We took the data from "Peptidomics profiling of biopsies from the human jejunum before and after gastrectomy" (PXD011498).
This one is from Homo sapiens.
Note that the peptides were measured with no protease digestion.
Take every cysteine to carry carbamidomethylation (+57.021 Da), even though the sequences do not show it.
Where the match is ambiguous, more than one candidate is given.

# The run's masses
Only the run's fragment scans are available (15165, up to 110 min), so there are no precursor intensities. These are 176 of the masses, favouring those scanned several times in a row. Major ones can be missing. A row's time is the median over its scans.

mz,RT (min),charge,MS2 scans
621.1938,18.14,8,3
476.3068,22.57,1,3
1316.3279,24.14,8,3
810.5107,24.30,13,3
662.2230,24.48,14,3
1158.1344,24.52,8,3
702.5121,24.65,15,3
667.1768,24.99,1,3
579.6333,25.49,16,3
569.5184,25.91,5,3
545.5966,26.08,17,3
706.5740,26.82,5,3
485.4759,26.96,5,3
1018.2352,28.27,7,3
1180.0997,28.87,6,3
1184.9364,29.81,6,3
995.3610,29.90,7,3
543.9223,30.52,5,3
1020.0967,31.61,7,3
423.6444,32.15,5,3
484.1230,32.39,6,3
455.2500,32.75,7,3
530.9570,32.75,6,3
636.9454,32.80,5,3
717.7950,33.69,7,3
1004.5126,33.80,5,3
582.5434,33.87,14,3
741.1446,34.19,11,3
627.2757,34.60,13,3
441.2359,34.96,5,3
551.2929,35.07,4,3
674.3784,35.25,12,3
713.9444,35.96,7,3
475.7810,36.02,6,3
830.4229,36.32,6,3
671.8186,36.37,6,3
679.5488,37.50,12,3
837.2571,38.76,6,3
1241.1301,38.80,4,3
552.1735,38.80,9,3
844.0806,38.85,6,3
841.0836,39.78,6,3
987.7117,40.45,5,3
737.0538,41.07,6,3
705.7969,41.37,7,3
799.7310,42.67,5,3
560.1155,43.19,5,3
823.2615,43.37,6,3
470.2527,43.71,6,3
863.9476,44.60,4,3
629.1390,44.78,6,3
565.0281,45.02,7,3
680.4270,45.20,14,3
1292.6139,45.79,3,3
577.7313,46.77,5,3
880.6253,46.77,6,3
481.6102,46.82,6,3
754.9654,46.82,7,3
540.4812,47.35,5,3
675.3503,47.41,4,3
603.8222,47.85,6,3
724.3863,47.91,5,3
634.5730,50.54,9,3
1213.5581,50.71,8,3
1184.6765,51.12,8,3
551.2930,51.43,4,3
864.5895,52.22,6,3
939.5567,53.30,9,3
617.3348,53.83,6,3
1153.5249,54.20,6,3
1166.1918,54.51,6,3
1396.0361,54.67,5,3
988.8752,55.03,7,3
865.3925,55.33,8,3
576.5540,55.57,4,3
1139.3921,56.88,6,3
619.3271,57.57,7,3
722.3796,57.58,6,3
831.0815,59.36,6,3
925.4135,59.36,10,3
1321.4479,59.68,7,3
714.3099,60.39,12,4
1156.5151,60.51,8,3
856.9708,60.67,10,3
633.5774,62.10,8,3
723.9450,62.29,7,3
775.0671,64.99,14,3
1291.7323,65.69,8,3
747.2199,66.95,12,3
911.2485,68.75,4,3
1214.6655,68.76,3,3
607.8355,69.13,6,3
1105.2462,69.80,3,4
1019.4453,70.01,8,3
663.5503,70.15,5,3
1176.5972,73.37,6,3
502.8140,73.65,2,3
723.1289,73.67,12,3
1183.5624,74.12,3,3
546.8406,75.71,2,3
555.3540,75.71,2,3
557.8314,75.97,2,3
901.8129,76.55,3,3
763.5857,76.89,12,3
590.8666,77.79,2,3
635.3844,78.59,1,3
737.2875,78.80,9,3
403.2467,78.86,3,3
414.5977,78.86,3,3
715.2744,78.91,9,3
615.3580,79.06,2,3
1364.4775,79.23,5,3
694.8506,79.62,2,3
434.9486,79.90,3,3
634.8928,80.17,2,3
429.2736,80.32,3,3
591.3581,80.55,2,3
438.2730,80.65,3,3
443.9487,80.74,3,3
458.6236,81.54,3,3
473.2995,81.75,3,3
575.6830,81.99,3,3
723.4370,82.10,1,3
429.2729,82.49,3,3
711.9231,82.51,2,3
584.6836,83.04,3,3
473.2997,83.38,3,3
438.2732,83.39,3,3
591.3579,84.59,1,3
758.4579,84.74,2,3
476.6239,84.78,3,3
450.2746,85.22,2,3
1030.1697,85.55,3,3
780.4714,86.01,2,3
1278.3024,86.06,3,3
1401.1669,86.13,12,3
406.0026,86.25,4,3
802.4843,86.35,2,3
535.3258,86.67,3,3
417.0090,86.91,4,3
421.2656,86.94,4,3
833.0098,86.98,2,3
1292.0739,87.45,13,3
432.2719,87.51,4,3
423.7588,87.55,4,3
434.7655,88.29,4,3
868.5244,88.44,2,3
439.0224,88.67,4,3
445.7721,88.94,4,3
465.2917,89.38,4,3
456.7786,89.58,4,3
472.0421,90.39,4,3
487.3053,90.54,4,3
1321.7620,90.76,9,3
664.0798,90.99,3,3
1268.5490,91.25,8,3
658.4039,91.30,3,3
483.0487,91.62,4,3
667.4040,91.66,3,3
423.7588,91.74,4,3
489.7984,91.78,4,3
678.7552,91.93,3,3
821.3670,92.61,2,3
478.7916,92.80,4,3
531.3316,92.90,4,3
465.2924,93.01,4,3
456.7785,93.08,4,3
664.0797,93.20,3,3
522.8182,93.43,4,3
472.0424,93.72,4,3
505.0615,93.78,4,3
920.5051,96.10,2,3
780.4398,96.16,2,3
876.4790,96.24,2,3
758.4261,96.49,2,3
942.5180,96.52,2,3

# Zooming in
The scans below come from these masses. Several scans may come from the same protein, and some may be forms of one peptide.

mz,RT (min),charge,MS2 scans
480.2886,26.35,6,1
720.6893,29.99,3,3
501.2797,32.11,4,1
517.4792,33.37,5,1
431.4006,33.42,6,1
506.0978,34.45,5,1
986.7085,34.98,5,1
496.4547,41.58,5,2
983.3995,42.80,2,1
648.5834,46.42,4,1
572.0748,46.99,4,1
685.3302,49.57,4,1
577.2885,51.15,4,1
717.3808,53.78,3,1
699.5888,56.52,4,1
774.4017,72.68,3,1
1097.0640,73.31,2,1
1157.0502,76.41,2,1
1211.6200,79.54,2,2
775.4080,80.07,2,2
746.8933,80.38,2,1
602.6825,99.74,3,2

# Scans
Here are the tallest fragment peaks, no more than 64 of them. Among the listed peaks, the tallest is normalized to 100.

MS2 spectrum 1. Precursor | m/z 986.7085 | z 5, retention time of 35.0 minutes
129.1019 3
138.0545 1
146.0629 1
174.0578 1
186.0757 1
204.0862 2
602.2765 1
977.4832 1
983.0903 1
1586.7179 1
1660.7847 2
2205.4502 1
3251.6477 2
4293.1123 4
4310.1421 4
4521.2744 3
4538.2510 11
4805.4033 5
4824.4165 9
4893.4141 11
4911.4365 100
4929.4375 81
Possible peptides: unknown

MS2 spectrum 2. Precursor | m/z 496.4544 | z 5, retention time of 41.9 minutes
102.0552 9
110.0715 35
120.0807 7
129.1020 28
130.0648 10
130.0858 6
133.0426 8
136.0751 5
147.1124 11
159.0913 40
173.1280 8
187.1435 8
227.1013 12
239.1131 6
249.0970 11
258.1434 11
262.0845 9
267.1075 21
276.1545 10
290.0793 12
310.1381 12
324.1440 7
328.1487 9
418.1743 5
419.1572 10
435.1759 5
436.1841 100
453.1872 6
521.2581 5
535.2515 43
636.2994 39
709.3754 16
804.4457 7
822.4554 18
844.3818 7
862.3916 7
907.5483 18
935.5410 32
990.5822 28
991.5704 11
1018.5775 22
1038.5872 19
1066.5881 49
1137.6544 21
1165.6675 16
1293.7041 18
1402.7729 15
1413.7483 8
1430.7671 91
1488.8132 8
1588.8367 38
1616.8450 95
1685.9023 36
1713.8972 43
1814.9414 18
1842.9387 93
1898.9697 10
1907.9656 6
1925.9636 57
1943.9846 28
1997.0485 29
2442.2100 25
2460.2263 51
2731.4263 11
Possible peptides:
- HEWKKLIMVQHWPETVCEK | 0.99
Source protein: Ribonuclease T2 (RNASET2, O00584)
Marked peaks:
| m/z | ion |
|---|---|
| 102.06 | imm. E |
| 110.07 | imm. H |
| 129.10 | y1-H2O |
| 130.09 | y1-NH3 |
| 133.04 | imm. C(cam) |
| 147.11 | y1 |
| 159.09 | imm. W |
| 227.10 | internal PE |
| 239.11 | a2 |
| 249.10 | b2-H2O |
| 258.14 | y2-H2O |
| 262.08 | internal CE-CO |
| 267.11 | b2 |
| 276.15 | y2 |
| 290.08 | internal CE |
| 310.14 | y5-NH3++ |
| 324.14 | internal HW |
| 328.15 | internal PET |
| 418.17 | y3-H2O |
| 419.16 | y3-NH3 |
| 435.18 | b3-H2O |
| 436.18 | y3 |
| 453.19 | b3 |
| 535.25 | y4 |
| 636.30 | y5 |
| 709.38 | b5 |
| 804.45 | b6-H2O |
| 822.46 | b6 |
| 844.38 | y7-H2O |
| 862.39 | y7 |
| 907.55 | a7 |
| 935.54 | b7 |
| 1038.59 | a8 |
| 1066.59 | b8 |
| 1293.70 | b10 |
| 1402.77 | a11 |
| 1413.75 | b11-NH3 |
| 1430.77 | b11 |
| 1616.85 | b12 |
| 1685.90 | a13 |
| 1713.90 | b13 |
| 1814.94 | a14 |
| 1842.94 | b14 |
| 1925.96 | b15-H2O |
| 1943.98 | b15 |

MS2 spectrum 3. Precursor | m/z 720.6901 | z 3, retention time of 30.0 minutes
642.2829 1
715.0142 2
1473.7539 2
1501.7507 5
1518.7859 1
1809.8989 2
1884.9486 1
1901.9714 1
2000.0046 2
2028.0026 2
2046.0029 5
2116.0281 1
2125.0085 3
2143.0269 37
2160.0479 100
Possible peptides:
- [Acetyl]-SETSRTAFGGRRAVPPNNSN | 0.60
Source protein: Coagulation factor XIII A chain (F13A1, P00488), if the peptide is right
Marked peaks:
| m/z | ion |
|---|---|
| 642.28 | y6 |
| 715.01 | prec-NH3+++ |
| 1501.75 | b14-NH3 |
| 1518.79 | b14 |
| 1809.90 | b17-NH3 |
| 1884.95 | y18-NH3 |
| 1901.97 | y18 |
| 2000.00 | a19 |
| 2028.00 | b19 |
| 2160.05 | prec |

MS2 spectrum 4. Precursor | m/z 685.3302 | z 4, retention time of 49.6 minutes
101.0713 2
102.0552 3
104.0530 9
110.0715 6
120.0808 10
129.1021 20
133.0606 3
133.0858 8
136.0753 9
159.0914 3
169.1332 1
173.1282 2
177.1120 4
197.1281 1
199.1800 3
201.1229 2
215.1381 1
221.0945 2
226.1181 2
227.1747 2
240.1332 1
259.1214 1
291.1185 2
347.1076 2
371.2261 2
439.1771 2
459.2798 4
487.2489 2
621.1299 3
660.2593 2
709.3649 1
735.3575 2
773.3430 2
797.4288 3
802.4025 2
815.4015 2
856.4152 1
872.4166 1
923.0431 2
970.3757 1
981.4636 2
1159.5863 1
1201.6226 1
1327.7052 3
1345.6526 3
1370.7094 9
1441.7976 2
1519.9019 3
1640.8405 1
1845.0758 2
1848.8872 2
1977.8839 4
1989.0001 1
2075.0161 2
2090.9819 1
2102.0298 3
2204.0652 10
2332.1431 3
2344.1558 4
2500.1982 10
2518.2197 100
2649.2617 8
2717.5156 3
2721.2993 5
Possible peptides:
- [Acetyl]-MDKNELVQKAKLAEQAERYDDMA | 0.90
Source protein: 14-3-3 protein zeta/delta (YWHAZ, P63104)
Marked peaks:
| m/z | ion |
|---|---|
| 101.07 | imm. Q |
| 102.06 | imm. E |
| 104.05 | imm. M |
| 136.08 | imm. Y |
| 221.09 | y2 |
| 660.26 | b5 |
| 773.34 | b6 |
| 872.42 | b7 |
| 970.38 | y8 |
| 1327.71 | b11 |
| 1640.84 | b14 |
| 1848.89 | y16-H2O |
| 2500.20 | b21-H2O |
| 2518.22 | b21 |
| 2649.26 | b22 |

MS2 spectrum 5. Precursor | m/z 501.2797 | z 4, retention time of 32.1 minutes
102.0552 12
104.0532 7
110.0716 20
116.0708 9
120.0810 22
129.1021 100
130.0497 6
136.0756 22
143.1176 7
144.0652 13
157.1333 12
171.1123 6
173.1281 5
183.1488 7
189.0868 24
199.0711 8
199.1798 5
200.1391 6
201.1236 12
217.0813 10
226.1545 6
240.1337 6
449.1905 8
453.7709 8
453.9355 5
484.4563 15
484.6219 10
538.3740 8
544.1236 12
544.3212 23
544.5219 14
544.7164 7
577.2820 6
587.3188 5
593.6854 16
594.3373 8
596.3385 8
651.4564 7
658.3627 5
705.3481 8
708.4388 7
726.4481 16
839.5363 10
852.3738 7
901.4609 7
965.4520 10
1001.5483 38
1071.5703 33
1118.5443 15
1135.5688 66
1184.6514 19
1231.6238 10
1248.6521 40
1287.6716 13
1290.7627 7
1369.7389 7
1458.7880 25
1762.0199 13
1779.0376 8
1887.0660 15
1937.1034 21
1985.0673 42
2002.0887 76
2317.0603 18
Possible peptides:
- DTAKKPIIGILM[Oxidation]QKCRN | 0.99
Source protein: Gamma-glutamyl hydrolase (GGH, Q92820)
Marked peaks:
| m/z | ion |
|---|---|
| 104.05 | imm. M |
| 189.09 | a2 |
| 199.07 | b2-H2O |
| 217.08 | b2 |
| 449.19 | y3 |
| 453.77 | b9-H2O++ |
| 577.28 | y4 |
| 705.35 | y5 |
| 852.37 | y6 |
| 901.46 | y7-CH4SO |
| 965.45 | y7 |
| 1001.55 | prec++ |
| 1071.57 | y9-CH4SO |
| 1118.54 | y9-NH3 |
| 1135.57 | y9 |
| 1184.65 | y10-CH4SO |
| 1231.62 | y10-NH3 |
| 1248.65 | y10 |
| 1458.79 | y12 |
| 1887.07 | y16 |
| 2002.09 | prec |

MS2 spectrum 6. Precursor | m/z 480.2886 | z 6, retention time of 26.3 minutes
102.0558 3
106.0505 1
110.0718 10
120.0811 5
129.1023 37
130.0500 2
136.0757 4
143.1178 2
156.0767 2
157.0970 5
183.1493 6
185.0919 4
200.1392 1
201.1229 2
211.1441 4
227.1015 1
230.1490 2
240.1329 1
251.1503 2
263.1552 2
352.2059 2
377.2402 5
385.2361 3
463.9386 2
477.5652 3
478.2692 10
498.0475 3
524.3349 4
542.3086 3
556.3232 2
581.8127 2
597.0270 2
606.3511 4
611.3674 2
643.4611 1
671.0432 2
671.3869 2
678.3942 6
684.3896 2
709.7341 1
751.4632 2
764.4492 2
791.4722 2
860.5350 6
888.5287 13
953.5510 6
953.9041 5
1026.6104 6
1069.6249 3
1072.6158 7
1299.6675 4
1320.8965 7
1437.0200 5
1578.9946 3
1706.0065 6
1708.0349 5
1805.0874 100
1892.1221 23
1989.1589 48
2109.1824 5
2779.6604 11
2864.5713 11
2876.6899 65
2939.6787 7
Possible peptides:
- PLAKDLLHPSPEEEKRKHKKKRLV | 0.90
Source protein: Small ribosomal subunit protein eS27 (RPS27, P42677)
Marked peaks:
| m/z | ion |
|---|---|
| 102.06 | imm. E |
| 110.07 | imm. H |
| 157.10 | internal PS-CO |
| 183.15 | a2 |
| 185.09 | internal PS |
| 200.14 | internal AK |
| 211.14 | b2 |
| 227.10 | internal PE |
| 251.15 | internal LH |
| 263.16 | b5++ |
| 643.46 | y5 |
| 751.46 | b7 |
| 860.54 | a8 |
| 888.53 | b8 |
| 1072.62 | b10 |
| 1320.90 | y10 |
| 1578.99 | y12 |
| 1708.03 | y13 |
| 1805.09 | y14 |
| 1892.12 | y15 |
| 1989.16 | y16 |
| 2779.66 | y23 |
| 2876.69 | prec |

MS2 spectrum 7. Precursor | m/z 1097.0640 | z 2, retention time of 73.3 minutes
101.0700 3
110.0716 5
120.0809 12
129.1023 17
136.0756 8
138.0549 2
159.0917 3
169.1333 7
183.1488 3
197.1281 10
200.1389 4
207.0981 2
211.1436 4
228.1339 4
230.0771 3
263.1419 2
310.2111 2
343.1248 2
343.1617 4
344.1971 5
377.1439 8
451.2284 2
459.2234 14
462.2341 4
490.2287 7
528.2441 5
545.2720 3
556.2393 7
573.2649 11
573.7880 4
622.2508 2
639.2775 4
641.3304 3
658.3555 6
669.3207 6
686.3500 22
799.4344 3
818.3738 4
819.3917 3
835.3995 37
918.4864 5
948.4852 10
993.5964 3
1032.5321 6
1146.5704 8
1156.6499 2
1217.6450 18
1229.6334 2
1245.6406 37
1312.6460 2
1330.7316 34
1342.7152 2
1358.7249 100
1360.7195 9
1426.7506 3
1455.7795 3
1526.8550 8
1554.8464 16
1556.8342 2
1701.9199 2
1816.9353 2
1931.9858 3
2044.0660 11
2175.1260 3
Possible peptides:
- MAYPRISVNNVLPVFDNLM | 0.99
Source protein: Cathepsin D (CTSD, P07339)
Marked peaks:
| m/z | ion |
|---|---|
| 120.08 | imm. F |
| 136.08 | imm. Y |
| 169.13 | internal PV-CO |
| 183.15 | internal LP-CO |
| 197.13 | internal PV |
| 200.14 | internal NL-CO |
| 211.14 | internal LP |
| 228.13 | internal NL |
| 230.08 | internal DN |
| 263.14 | y2 |
| 310.21 | internal VLP |
| 343.16 | internal DNL |
| 344.20 | internal PVF |
| 377.14 | internal FDN |
| 459.22 | internal PVFD |
| 490.23 | internal FDNL |
| 573.26 | internal PVFDN |
| 573.79 | b10++ |
| 622.25 | y5-NH3 |
| 639.28 | y5 |
| 686.35 | internal PVFDNL |
| 818.37 | y7-NH3 |
| 835.40 | y7 |
| 918.49 | b8 |
| 948.49 | y8 |
| 1032.53 | b9 |
| 1146.57 | b10 |
| 1217.65 | a11 |
| 1245.64 | b11 |
| 1330.73 | a12 |
| 1358.72 | b12 |
| 1455.78 | b13 |
| 1526.86 | a14 |
| 1554.85 | b14 |
| 1701.92 | b15 |
| 1816.94 | b16 |
| 2044.07 | b18 |

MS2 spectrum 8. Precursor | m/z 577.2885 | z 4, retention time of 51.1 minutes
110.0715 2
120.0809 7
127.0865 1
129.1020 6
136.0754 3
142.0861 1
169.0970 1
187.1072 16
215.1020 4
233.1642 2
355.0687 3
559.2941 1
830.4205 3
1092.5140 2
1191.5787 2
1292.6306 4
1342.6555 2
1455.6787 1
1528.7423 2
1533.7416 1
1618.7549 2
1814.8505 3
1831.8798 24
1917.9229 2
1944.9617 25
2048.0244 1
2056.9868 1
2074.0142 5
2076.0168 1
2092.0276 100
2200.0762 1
Possible peptides:
- DVFIGRYYTVFDRDNNRVG | 0.99
Source protein: Cathepsin D (CTSD, P07339)
Marked peaks:
| m/z | ion |
|---|---|
| 120.08 | imm. F |
| 136.08 | imm. Y |
| 187.11 | a2 |
| 215.10 | b2 |
| 559.29 | y5 |
| 830.42 | y7 |
| 1092.51 | y9 |
| 1191.58 | y10 |
| 1292.63 | y11 |
| 1618.75 | y13 |
| 1814.85 | y15-NH3 |
| 1831.88 | y15 |
| 1944.96 | y16 |
| 2074.01 | y17-H2O |
| 2092.03 | y17 |

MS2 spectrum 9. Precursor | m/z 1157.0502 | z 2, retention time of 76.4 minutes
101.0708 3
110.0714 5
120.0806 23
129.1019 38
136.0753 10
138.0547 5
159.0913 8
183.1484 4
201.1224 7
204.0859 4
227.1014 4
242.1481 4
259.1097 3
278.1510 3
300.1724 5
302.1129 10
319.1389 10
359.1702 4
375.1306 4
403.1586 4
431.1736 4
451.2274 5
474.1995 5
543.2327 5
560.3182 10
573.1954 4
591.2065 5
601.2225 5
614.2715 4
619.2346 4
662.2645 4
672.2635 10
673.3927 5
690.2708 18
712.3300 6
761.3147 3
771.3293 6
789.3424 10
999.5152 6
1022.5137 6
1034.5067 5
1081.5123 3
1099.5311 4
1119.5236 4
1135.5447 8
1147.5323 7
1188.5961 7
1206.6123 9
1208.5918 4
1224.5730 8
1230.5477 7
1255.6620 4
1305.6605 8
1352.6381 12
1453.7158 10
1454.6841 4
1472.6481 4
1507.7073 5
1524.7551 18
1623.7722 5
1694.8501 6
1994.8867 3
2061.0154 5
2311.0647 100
Possible peptides:
- VTDDGMAVATGSWDSFLKIWN | 0.99
Source protein: Guanine nucleotide-binding protein G(I)/G(S)/G(T) subunit beta-2 (GNB2, P62879) (or a close relative)
Marked peaks:
| m/z | ion |
|---|---|
| 120.08 | imm. F |
| 159.09 | imm. W |
| 201.12 | b2 |
| 242.15 | internal AVA |
| 302.11 | y2-NH3 |
| 319.14 | y2 |
| 359.17 | internal GMAV |
| 375.13 | internal DGMA |
| 431.17 | b4 |
| 560.32 | y4 |
| 601.22 | b6-H2O |
| 619.23 | b6 |
| 672.26 | b7-H2O |
| 673.39 | y5 |
| 690.27 | b7 |
| 771.33 | b8-H2O |
| 789.34 | b8 |
| 1022.51 | y8 |
| 1208.59 | y9 |
| 1352.64 | y11 |
| 1453.72 | y12 |
| 1507.71 | y13-NH3 |
| 1524.76 | y13 |
| 1694.85 | y15 |

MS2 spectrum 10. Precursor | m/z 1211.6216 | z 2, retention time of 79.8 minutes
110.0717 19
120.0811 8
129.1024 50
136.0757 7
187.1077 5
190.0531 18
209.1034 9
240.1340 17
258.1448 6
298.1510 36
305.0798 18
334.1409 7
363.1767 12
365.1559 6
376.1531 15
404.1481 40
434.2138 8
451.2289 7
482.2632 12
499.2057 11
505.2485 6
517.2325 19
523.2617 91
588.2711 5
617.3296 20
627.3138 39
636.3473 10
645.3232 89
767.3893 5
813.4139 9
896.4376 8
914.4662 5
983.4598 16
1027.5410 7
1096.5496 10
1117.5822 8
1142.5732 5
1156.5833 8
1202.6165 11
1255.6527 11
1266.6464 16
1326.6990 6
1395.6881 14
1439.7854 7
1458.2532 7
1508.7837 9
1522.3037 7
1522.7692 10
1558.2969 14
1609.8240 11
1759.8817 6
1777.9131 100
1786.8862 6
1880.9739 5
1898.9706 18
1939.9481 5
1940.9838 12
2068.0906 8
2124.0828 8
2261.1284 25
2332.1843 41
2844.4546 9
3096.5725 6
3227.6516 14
Possible peptides:
- [Gln->pyro-Glu]-QLEKYPATLEGLLSEMLPQHAA | 0.99
Source protein: Promotilin (MLN, P12872)
Marked peaks:
| m/z | ion |
|---|---|
| 110.07 | imm. H |
| 136.08 | imm. Y |
| 209.10 | internal HA |
| 240.13 | internal EK-H2O |
| 258.14 | internal EK |
| 298.15 | y3 |
| 363.18 | internal PQH |
| 434.21 | internal PQHA |
| 482.26 | b4 |
| 523.26 | y5 |
| 617.33 | a5 |
| 627.31 | b5-H2O |
| 636.35 | y6 |
| 645.32 | b5 |
| 767.39 | y7 |
| 813.41 | b7 |
| 896.44 | y8 |
| 914.47 | b8 |
| 983.46 | y9 |
| 1027.54 | b9 |
| 1096.55 | y10 |
| 1156.58 | b10 |
| 1202.62 | prec-H2O++ |
| 1266.65 | y12 |
| 1326.70 | b12 |
| 1395.69 | y13 |
| 1439.79 | b13 |
| 1508.78 | y14 |
| 1609.82 | y15 |
| 1759.88 | y17-H2O |
| 1777.91 | y17 |
| 1786.89 | b16 |
| 1940.98 | y18 |

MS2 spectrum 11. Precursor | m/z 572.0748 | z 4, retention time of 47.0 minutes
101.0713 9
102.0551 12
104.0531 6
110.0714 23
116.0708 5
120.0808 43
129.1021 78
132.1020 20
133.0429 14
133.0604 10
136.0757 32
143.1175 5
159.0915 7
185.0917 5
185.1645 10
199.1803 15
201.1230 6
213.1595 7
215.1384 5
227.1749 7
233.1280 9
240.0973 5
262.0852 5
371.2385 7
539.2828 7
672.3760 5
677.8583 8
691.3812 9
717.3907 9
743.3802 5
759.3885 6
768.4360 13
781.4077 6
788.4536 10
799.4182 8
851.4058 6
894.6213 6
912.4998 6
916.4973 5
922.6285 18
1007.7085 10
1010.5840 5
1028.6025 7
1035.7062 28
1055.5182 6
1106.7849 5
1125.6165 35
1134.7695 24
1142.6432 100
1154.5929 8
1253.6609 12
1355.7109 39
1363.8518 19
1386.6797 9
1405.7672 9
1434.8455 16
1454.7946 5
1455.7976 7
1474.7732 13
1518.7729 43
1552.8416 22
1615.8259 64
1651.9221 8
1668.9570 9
Possible peptides:
- [Acetyl]-AAIRKKLVIVGDGACGKTCLL | 0.90
Source protein: Transforming protein RhoA (RHOA, P61586) (or a close relative)
Marked peaks:
| m/z | ion |
|---|---|
| 132.10 | y1 |
| 133.04 | imm. C(cam) |
| 185.09 | b2 |
| 227.17 | y2-H2O |
| 691.38 | y6 |
| 851.41 | y7 |
| 894.62 | a8 |
| 916.50 | y17++ |
| 922.63 | b8 |
| 1007.71 | a9 |
| 1035.71 | b9 |
| 1134.77 | b10 |
| 1363.85 | b13 |
| 1651.92 | b16 |

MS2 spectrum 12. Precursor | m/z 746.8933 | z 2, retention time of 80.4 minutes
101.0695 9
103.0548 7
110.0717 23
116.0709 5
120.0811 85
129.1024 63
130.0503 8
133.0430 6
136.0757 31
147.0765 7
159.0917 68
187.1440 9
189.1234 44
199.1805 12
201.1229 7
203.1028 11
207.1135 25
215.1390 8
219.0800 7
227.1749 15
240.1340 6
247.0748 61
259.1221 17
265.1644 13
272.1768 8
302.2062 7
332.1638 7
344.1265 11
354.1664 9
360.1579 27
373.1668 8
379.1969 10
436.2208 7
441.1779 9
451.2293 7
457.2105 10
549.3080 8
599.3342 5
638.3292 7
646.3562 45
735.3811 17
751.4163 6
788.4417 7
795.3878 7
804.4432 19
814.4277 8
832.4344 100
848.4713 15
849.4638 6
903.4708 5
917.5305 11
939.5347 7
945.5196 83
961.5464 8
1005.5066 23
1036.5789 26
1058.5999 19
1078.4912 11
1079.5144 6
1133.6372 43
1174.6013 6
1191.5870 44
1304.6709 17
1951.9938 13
Possible peptides:
- MDIPPPSGPLWILG | 0.90
Source protein: Cathepsin D (CTSD, P07339)
Marked peaks:
| m/z | ion |
|---|---|
| 159.09 | imm. W |
| 189.12 | y2 |
| 219.08 | a2 |
| 247.07 | b2 |
| 302.21 | y3 |
| 332.16 | a3 |
| 360.16 | b3 |
| 379.20 | internal PPPS |
| 436.22 | internal PPPSG |
| 457.21 | b4 |
| 638.33 | internal PSGPLW |
| 939.53 | y9 |
| 1005.51 | b10 |
| 1036.58 | y10 |
| 1133.64 | y11 |
| 1191.59 | b11 |
| 1304.67 | b12 |

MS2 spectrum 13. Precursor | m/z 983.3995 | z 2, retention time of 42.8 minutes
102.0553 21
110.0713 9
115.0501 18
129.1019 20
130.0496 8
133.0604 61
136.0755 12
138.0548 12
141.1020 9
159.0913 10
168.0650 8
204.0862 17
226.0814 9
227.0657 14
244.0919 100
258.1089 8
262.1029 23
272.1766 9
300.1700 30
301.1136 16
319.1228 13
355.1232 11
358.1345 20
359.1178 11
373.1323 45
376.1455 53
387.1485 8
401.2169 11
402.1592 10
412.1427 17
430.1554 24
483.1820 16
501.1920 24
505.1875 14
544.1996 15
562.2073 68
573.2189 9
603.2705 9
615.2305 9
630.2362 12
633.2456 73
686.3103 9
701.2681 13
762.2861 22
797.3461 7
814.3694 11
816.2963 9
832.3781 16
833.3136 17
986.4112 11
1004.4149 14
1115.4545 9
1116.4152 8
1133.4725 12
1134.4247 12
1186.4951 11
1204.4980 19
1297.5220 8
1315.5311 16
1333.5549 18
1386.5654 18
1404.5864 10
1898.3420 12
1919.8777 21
Possible peptides:
- LWTSDTQGDEAEAGEGGEN | 0.99
Source protein: 14-3-3 protein zeta/delta (YWHAZ, P63104)
Marked peaks:
| m/z | ion |
|---|---|
| 102.06 | imm. E |
| 115.05 | y1-H2O |
| 133.06 | y1 |
| 159.09 | imm. W |
| 244.09 | y2-H2O |
| 258.11 | internal EAG |
| 262.10 | y2 |
| 272.18 | a2 |
| 300.17 | b2 |
| 301.11 | y3-H2O |
| 319.12 | y3 |
| 358.13 | y4-H2O |
| 359.12 | y4-NH3 |
| 373.13 | internal GDEA |
| 376.15 | y4 |
| 387.15 | internal EAGE |
| 401.22 | b3 |
| 402.16 | internal DTQG |
| 430.16 | internal QGDE |
| 505.19 | y5 |
| 544.20 | y6-H2O |
| 562.21 | y6 |
| 603.27 | b5 |
| 615.23 | y7-H2O |
| 633.25 | y7 |
| 686.31 | b6-H2O |
| 762.29 | y8 |
| 814.37 | b7-H2O |
| 816.30 | y9-NH3 |
| 832.38 | b7 |
| 986.41 | b9-H2O |
| 1115.45 | b10-H2O |
| 1116.42 | y12-H2O |
| 1133.47 | b10 |
| 1134.42 | y12 |
| 1186.50 | b11-H2O |
| 1204.50 | b11 |
| 1315.53 | b12-H2O |
| 1333.55 | b12 |
| 1386.57 | b13-H2O |
| 1404.59 | b13 |

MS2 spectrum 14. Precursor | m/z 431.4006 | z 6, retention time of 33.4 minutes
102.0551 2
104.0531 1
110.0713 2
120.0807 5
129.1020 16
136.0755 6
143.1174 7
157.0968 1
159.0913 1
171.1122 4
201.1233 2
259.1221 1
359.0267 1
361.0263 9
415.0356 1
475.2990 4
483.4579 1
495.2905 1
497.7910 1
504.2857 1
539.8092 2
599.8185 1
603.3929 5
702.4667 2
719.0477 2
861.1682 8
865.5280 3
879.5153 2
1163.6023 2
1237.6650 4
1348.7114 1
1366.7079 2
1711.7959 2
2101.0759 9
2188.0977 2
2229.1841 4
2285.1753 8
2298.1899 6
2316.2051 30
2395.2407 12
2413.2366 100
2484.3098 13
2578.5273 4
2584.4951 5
Possible peptides:
- VAPSKAREYSKEGWEYVKARTK | 0.99
Source protein: MICOS complex subunit MIC13 (MICOS13, Q5XKP0)
Marked peaks:
| m/z | ion |
|---|---|
| 102.06 | imm. E |
| 129.10 | y1-H2O |
| 136.08 | imm. Y |
| 143.12 | a2 |
| 159.09 | imm. W |
| 171.11 | b2 |
| 475.30 | y4 |
| 497.79 | y8++ |
| 603.39 | y5 |
| 702.47 | y6 |
| 865.53 | y7 |
| 1237.67 | y10 |
| 1348.71 | y11-H2O |
| 1366.71 | y11 |
| 2101.08 | y17 |
| 2229.18 | y18 |
| 2298.19 | y19-H2O |
| 2316.21 | y19 |
| 2395.24 | y20-H2O |
| 2413.24 | y20 |
| 2484.31 | y21 |

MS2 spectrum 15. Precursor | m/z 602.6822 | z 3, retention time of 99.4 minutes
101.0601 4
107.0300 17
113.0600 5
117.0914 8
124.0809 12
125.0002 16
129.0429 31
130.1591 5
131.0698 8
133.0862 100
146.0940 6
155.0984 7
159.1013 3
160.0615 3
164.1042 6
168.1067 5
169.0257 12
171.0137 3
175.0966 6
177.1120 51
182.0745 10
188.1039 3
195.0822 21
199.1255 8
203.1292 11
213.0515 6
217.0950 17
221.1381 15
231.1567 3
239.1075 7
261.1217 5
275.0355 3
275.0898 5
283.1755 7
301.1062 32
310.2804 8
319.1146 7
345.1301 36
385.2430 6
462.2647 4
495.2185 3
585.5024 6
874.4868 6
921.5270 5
Possible peptides: not identified

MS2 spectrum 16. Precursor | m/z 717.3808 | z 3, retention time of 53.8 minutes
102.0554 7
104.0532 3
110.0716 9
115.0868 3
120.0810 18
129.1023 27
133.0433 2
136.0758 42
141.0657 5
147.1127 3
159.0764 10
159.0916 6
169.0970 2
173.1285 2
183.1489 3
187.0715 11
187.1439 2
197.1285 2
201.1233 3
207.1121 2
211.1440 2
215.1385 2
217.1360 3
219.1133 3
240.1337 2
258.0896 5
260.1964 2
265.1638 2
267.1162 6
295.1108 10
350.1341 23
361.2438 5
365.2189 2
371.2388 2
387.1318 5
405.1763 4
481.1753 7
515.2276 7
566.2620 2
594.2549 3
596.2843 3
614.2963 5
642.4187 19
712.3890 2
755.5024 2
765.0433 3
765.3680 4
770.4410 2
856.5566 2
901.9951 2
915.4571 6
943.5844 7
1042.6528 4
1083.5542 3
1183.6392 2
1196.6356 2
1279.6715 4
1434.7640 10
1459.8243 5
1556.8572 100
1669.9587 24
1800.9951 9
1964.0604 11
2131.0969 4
Possible peptides:
- GEYMIPCEKVSTLPAITLK | 0.99
Source protein: Cathepsin D (CTSD, P07339)
Marked peaks:
| m/z | ion |
|---|---|
| 102.06 | imm. E |
| 104.05 | imm. M |
| 129.10 | y1-H2O |
| 133.04 | imm. C(cam) |
| 136.08 | imm. Y |
| 147.11 | y1 |
| 159.08 | a2 |
| 169.10 | internal PA |
| 183.15 | internal IP-CO |
| 187.07 | b2 |
| 187.14 | internal TL-CO |
| 197.13 | internal TL-H2O |
| 211.14 | internal IP |
| 215.14 | internal TL |
| 258.09 | internal PC |
| 260.20 | y2 |
| 267.12 | internal YM-CO |
| 295.11 | internal YM |
| 350.13 | b3 |
| 361.24 | y3 |
| 387.13 | internal PCE |
| 481.18 | b4 |
| 515.23 | internal PCEK |
| 566.26 | a5 |
| 594.25 | b5 |
| 614.30 | internal PCEKV |
| 642.42 | y6 |
| 755.50 | y7 |
| 856.56 | y8 |
| 943.58 | y9 |
| 1042.65 | y10 |
| 1459.82 | y13 |
| 1556.86 | y14 |
| 1669.96 | y15 |
| 1801.00 | y16 |
| 1964.06 | y17 |

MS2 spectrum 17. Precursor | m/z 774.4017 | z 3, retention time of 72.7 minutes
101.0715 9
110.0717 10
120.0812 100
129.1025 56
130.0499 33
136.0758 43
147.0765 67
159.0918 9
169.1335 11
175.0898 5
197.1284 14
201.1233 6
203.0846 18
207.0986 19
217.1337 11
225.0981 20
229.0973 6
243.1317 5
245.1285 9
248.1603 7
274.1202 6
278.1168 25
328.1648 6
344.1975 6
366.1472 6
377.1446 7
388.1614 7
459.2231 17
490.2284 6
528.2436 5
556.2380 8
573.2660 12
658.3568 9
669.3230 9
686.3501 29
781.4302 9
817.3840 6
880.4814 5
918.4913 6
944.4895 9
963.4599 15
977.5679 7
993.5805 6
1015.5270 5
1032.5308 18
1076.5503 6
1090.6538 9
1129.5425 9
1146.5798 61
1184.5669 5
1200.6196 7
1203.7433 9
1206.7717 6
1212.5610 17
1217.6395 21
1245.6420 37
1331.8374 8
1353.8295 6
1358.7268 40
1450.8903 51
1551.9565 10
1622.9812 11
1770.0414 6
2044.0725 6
Compared with scan 7, the neutral mass is about 128.07 Da heavier. Recurring here: that scan's b8, b9, b10, b11, b12 and b18. Shifted by that mass: that scan's y7 to 963.46 (y8 here), y8 to 1076.55 (y9 here).
Possible peptides:
- MAYPRISVNNVLPVFDNLMQ | 0.90
Source protein: Cathepsin D (CTSD, P07339)
Marked peaks:
| m/z | ion |
|---|---|
| 101.07 | imm. Q |
| 120.08 | imm. F |
| 130.05 | y1-NH3 |
| 136.08 | imm. Y |
| 147.08 | y1 |
| 169.13 | internal PV-CO |
| 175.09 | a2 |
| 197.13 | internal PV |
| 201.12 | internal IS |
| 203.08 | b2 |
| 278.12 | y2 |
| 328.16 | internal VNN |
| 344.20 | internal PVF |
| 366.15 | b3 |
| 377.14 | internal FDN |
| 459.22 | internal PVFD |
| 490.23 | internal FDNL |
| 573.27 | internal PVFDN |
| 686.35 | internal PVFDNL |
| 918.49 | b8 |
| 963.46 | y8 |
| 1032.53 | b9 |
| 1076.55 | y9 |
| 1129.54 | b10-NH3 |
| 1146.58 | b10 |
| 1217.64 | a11 |
| 1245.64 | b11 |
| 1358.73 | b12 |
| 2044.07 | b18 |

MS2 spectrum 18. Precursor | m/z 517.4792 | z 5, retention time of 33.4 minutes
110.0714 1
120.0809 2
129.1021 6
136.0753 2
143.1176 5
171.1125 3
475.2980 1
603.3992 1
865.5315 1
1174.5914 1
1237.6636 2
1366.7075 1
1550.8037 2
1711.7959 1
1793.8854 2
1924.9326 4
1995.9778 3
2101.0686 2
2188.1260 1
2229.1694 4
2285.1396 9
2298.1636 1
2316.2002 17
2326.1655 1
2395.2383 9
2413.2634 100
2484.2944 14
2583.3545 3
Same neutral mass as scan 14, in a different charge state and at about the same time. The peaks in common include scan 14's y7, y10, y11, y17, y18, y19, y20 and y21.
Possible peptides:
- VAPSKAREYSKEGWEYVKARTK | 0.90
Source protein: MICOS complex subunit MIC13 (MICOS13, Q5XKP0)
Marked peaks:
| m/z | ion |
|---|---|
| 129.10 | y1-H2O |
| 136.08 | imm. Y |
| 143.12 | a2 |
| 171.11 | b2 |
| 475.30 | y4 |
| 603.40 | y5 |
| 865.53 | y7 |
| 1237.66 | y10 |
| 1366.71 | y11 |
| 2101.07 | y17 |
| 2229.17 | y18 |
| 2316.20 | y19 |
| 2395.24 | y20-H2O |
| 2413.26 | y20 |
| 2484.29 | y21 |
| 2583.35 | prec |

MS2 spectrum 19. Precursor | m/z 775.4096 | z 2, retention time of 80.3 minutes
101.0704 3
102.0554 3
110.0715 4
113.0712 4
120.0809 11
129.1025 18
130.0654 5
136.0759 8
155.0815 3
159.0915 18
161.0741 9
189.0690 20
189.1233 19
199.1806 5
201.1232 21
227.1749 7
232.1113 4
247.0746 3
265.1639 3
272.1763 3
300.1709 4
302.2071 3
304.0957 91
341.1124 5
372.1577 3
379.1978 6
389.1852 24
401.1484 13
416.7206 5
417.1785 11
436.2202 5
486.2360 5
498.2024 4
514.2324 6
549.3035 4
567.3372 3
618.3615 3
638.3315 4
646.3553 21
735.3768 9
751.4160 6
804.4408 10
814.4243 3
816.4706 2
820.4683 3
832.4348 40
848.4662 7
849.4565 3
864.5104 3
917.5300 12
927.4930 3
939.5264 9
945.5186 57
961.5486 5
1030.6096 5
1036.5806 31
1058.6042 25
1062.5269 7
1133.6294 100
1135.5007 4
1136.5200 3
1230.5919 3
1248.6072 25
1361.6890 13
Against scan 12, this peptide measures about 57.03 Da heavier. Shared peaks include scan 12's y2, y3, y9, y10 and y11. Moved by the same mass: scan 12's b4 to 514.23 (b5 here), b10 to 1062.53 (b11 here), b11 to 1248.61 (b12 here), b12 to 1361.69 (b13 here).
Possible peptides:
- GMDIPPPSGPLWILG | 0.99
Source protein: Cathepsin D (CTSD, P07339)
Marked peaks:
| m/z | ion |
|---|---|
| 155.08 | internal GP |
| 159.09 | imm. W |
| 161.07 | a2 |
| 189.07 | b2 |
| 189.12 | y2 |
| 199.18 | internal IL-CO |
| 227.17 | internal IL |
| 247.07 | internal MD |
| 272.18 | internal LW-CO |
| 300.17 | internal LW |
| 302.21 | y3 |
| 304.10 | b3 |
| 379.20 | internal PPPS |
| 389.19 | a4 |
| 417.18 | b4 |
| 436.22 | internal PPPSG |
| 486.24 | a5 |
| 514.23 | b5 |
| 549.30 | internal PPSGPL |
| 638.33 | internal PSGPLW |
| 939.53 | y9 |
| 1036.58 | y10 |
| 1062.53 | b11 |
| 1133.63 | y11 |
| 1230.59 | b12-H2O |
| 1248.61 | b12 |
| 1361.69 | b13 |

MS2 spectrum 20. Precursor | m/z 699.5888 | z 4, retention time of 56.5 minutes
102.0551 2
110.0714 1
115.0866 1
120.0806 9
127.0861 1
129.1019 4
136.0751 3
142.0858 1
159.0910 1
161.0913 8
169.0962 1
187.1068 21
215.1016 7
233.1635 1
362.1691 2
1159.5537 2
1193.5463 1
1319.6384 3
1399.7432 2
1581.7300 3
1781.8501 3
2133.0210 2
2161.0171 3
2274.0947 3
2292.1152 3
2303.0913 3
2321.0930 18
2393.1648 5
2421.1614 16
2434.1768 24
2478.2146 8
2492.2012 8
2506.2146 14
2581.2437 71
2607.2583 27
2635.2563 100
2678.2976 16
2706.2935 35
Compared with scan 8, this peptide measures about 489.20 Da heavier. The peaks in common include that scan's b2. Shifted by that mass: scan 8's y7 to 1319.64 (y12 here), y9 to 1581.73 (y14 here), y11 to 1781.85 (y16 here), y15 to 2321.09 (y20 here), y16 to 2434.18 (y21 here).
Possible peptides:
- DVFIGRYYTVFDRDNNRVGFAEAA | 0.90
Source protein: Cathepsin D (CTSD, P07339)
Marked peaks:
| m/z | ion |
|---|---|
| 102.06 | imm. E |
| 120.08 | imm. F |
| 136.08 | imm. Y |
| 161.09 | y2 |
| 187.11 | a2 |
| 215.10 | b2 |
| 362.17 | b3 |
| 1319.64 | y12 |
| 1581.73 | y14 |
| 1781.85 | y16 |
| 2303.09 | y20-H2O |
| 2321.09 | y20 |
| 2434.18 | y21 |
| 2478.21 | a21 |
| 2506.21 | b21 |
| 2581.24 | y22 |
| 2607.26 | a22 |
| 2635.26 | b22 |
| 2678.30 | a23 |
| 2706.29 | b23 |

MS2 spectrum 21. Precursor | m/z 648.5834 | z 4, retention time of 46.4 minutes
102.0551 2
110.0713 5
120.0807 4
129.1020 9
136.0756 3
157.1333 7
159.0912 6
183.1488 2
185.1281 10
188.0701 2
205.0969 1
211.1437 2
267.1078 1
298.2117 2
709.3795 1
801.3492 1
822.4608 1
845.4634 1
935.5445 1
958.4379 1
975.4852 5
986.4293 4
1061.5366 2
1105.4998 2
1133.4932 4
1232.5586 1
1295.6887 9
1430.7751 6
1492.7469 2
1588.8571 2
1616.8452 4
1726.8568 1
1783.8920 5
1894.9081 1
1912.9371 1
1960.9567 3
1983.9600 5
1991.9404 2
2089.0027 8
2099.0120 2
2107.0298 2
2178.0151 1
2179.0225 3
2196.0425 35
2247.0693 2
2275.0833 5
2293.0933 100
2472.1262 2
Compared with scan 2, this peptide measures about 113.07 Da heavier. Recurring here: that scan's b2, b5, b6, b7, b11 and b12.
Possible peptides:
- HEWKKLIMVQHWPETVCEKI | 0.90
Source protein: Ribonuclease T2 (RNASET2, O00584)
Marked peaks:
| m/z | ion |
|---|---|
| 102.06 | imm. E |
| 110.07 | imm. H |
| 159.09 | imm. W |
| 267.11 | b2 |
| 709.38 | b5 |
| 822.46 | b6 |
| 935.54 | b7 |
| 958.44 | y8-NH3 |
| 975.49 | y8 |
| 1430.78 | b11 |
| 1588.86 | a12 |
| 1616.85 | b12 |

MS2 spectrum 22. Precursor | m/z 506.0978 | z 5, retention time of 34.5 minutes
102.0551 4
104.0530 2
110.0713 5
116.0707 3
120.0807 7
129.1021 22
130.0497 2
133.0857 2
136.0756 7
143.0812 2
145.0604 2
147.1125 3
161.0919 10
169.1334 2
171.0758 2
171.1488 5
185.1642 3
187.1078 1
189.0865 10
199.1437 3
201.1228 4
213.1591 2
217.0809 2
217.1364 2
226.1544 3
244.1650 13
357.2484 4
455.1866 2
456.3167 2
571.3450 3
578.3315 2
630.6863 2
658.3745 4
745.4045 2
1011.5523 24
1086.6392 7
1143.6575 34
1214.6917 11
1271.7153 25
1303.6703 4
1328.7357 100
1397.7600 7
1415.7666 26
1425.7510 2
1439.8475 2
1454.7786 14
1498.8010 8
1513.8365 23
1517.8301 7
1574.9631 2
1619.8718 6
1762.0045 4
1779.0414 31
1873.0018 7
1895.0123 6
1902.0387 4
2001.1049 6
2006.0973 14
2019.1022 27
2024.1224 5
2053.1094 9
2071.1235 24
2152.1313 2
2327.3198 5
Possible peptides:
- VVVKKIETRDGKLVSESSDVLPK | 0.90
Source protein: Keratin, type II cytoskeletal 8 (KRT8, P05787) (or a close relative)
Marked peaks:
| m/z | ion |
|---|---|
| 102.06 | imm. E |
| 129.10 | y1-H2O |
| 147.11 | y1 |
| 171.15 | a2 |
| 199.14 | b2 |
| 226.15 | y2-H2O |
| 244.17 | y2 |
| 357.25 | y3 |
| 456.32 | y4 |
| 571.35 | y5 |
| 658.37 | y6 |
| 745.40 | y7 |
| 2053.11 | b19-H2O |
| 2071.12 | b19 |

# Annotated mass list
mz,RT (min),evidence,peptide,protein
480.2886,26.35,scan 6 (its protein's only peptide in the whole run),PLAKDLLHPSPEEEKRKHKKKRLV,RPS27 (rests on one peptide)
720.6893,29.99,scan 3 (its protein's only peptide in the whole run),[Acetyl]-SETSRTAFGGRRAVPPNNSN (uncertain),"F13A1, if the peptide is right (rests on one peptide)"
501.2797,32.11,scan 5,DTAKKPIIGILM[Oxidation]QKCRN,GGH
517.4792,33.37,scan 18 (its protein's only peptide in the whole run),VAPSKAREYSKEGWEYVKARTK,MICOS13 (rests on one peptide)
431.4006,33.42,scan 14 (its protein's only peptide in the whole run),VAPSKAREYSKEGWEYVKARTK,MICOS13 (rests on one peptide)
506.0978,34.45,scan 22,VVVKKIETRDGKLVSESSDVLPK,KRT8 (or a close relative)
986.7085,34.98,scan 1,no label,-
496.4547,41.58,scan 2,HEWKKLIMVQHWPETVCEK,RNASET2
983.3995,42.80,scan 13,LWTSDTQGDEAEAGEGGEN,YWHAZ
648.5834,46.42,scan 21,HEWKKLIMVQHWPETVCEKI,RNASET2
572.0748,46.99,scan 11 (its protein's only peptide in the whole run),[Acetyl]-AAIRKKLVIVGDGACGKTCLL,RHOA (or a close relative) (rests on one peptide)
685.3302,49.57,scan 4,[Acetyl]-MDKNELVQKAKLAEQAERYDDMA,YWHAZ
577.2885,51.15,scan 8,DVFIGRYYTVFDRDNNRVG,CTSD
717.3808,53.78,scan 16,GEYMIPCEKVSTLPAITLK,CTSD
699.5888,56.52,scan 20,DVFIGRYYTVFDRDNNRVGFAEAA,CTSD
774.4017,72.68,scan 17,MAYPRISVNNVLPVFDNLMQ,CTSD
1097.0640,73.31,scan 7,MAYPRISVNNVLPVFDNLM,CTSD
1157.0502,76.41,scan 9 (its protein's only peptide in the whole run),VTDDGMAVATGSWDSFLKIWN,GNB2 (or a close relative) (rests on one peptide)
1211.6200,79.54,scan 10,[Gln->pyro-Glu]-QLEKYPATLEGLLSEMLPQHAA,MLN
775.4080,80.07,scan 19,GMDIPPPSGPLWILG,CTSD
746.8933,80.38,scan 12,MDIPPPSGPLWILG,CTSD
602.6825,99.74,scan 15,no label,-

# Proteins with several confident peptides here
- Scans 2 and 21: 2 peptides of Ribonuclease T2 (RNASET2, O00584). These scans cover residues 32-51 of its 256 residues.
- Scans 4 and 13: 2 peptides of 14-3-3 protein zeta/delta (YWHAZ, P63104). These scans cover residues 1-23 and 227-245 of its 245 residues.
- Scans 7, 8, 12, 16, 17, 19 and 20: 7 peptides of Cathepsin D (CTSD, P07339). These scans cover residues 201-220, 323-341 and 372-410 of its 412 residues.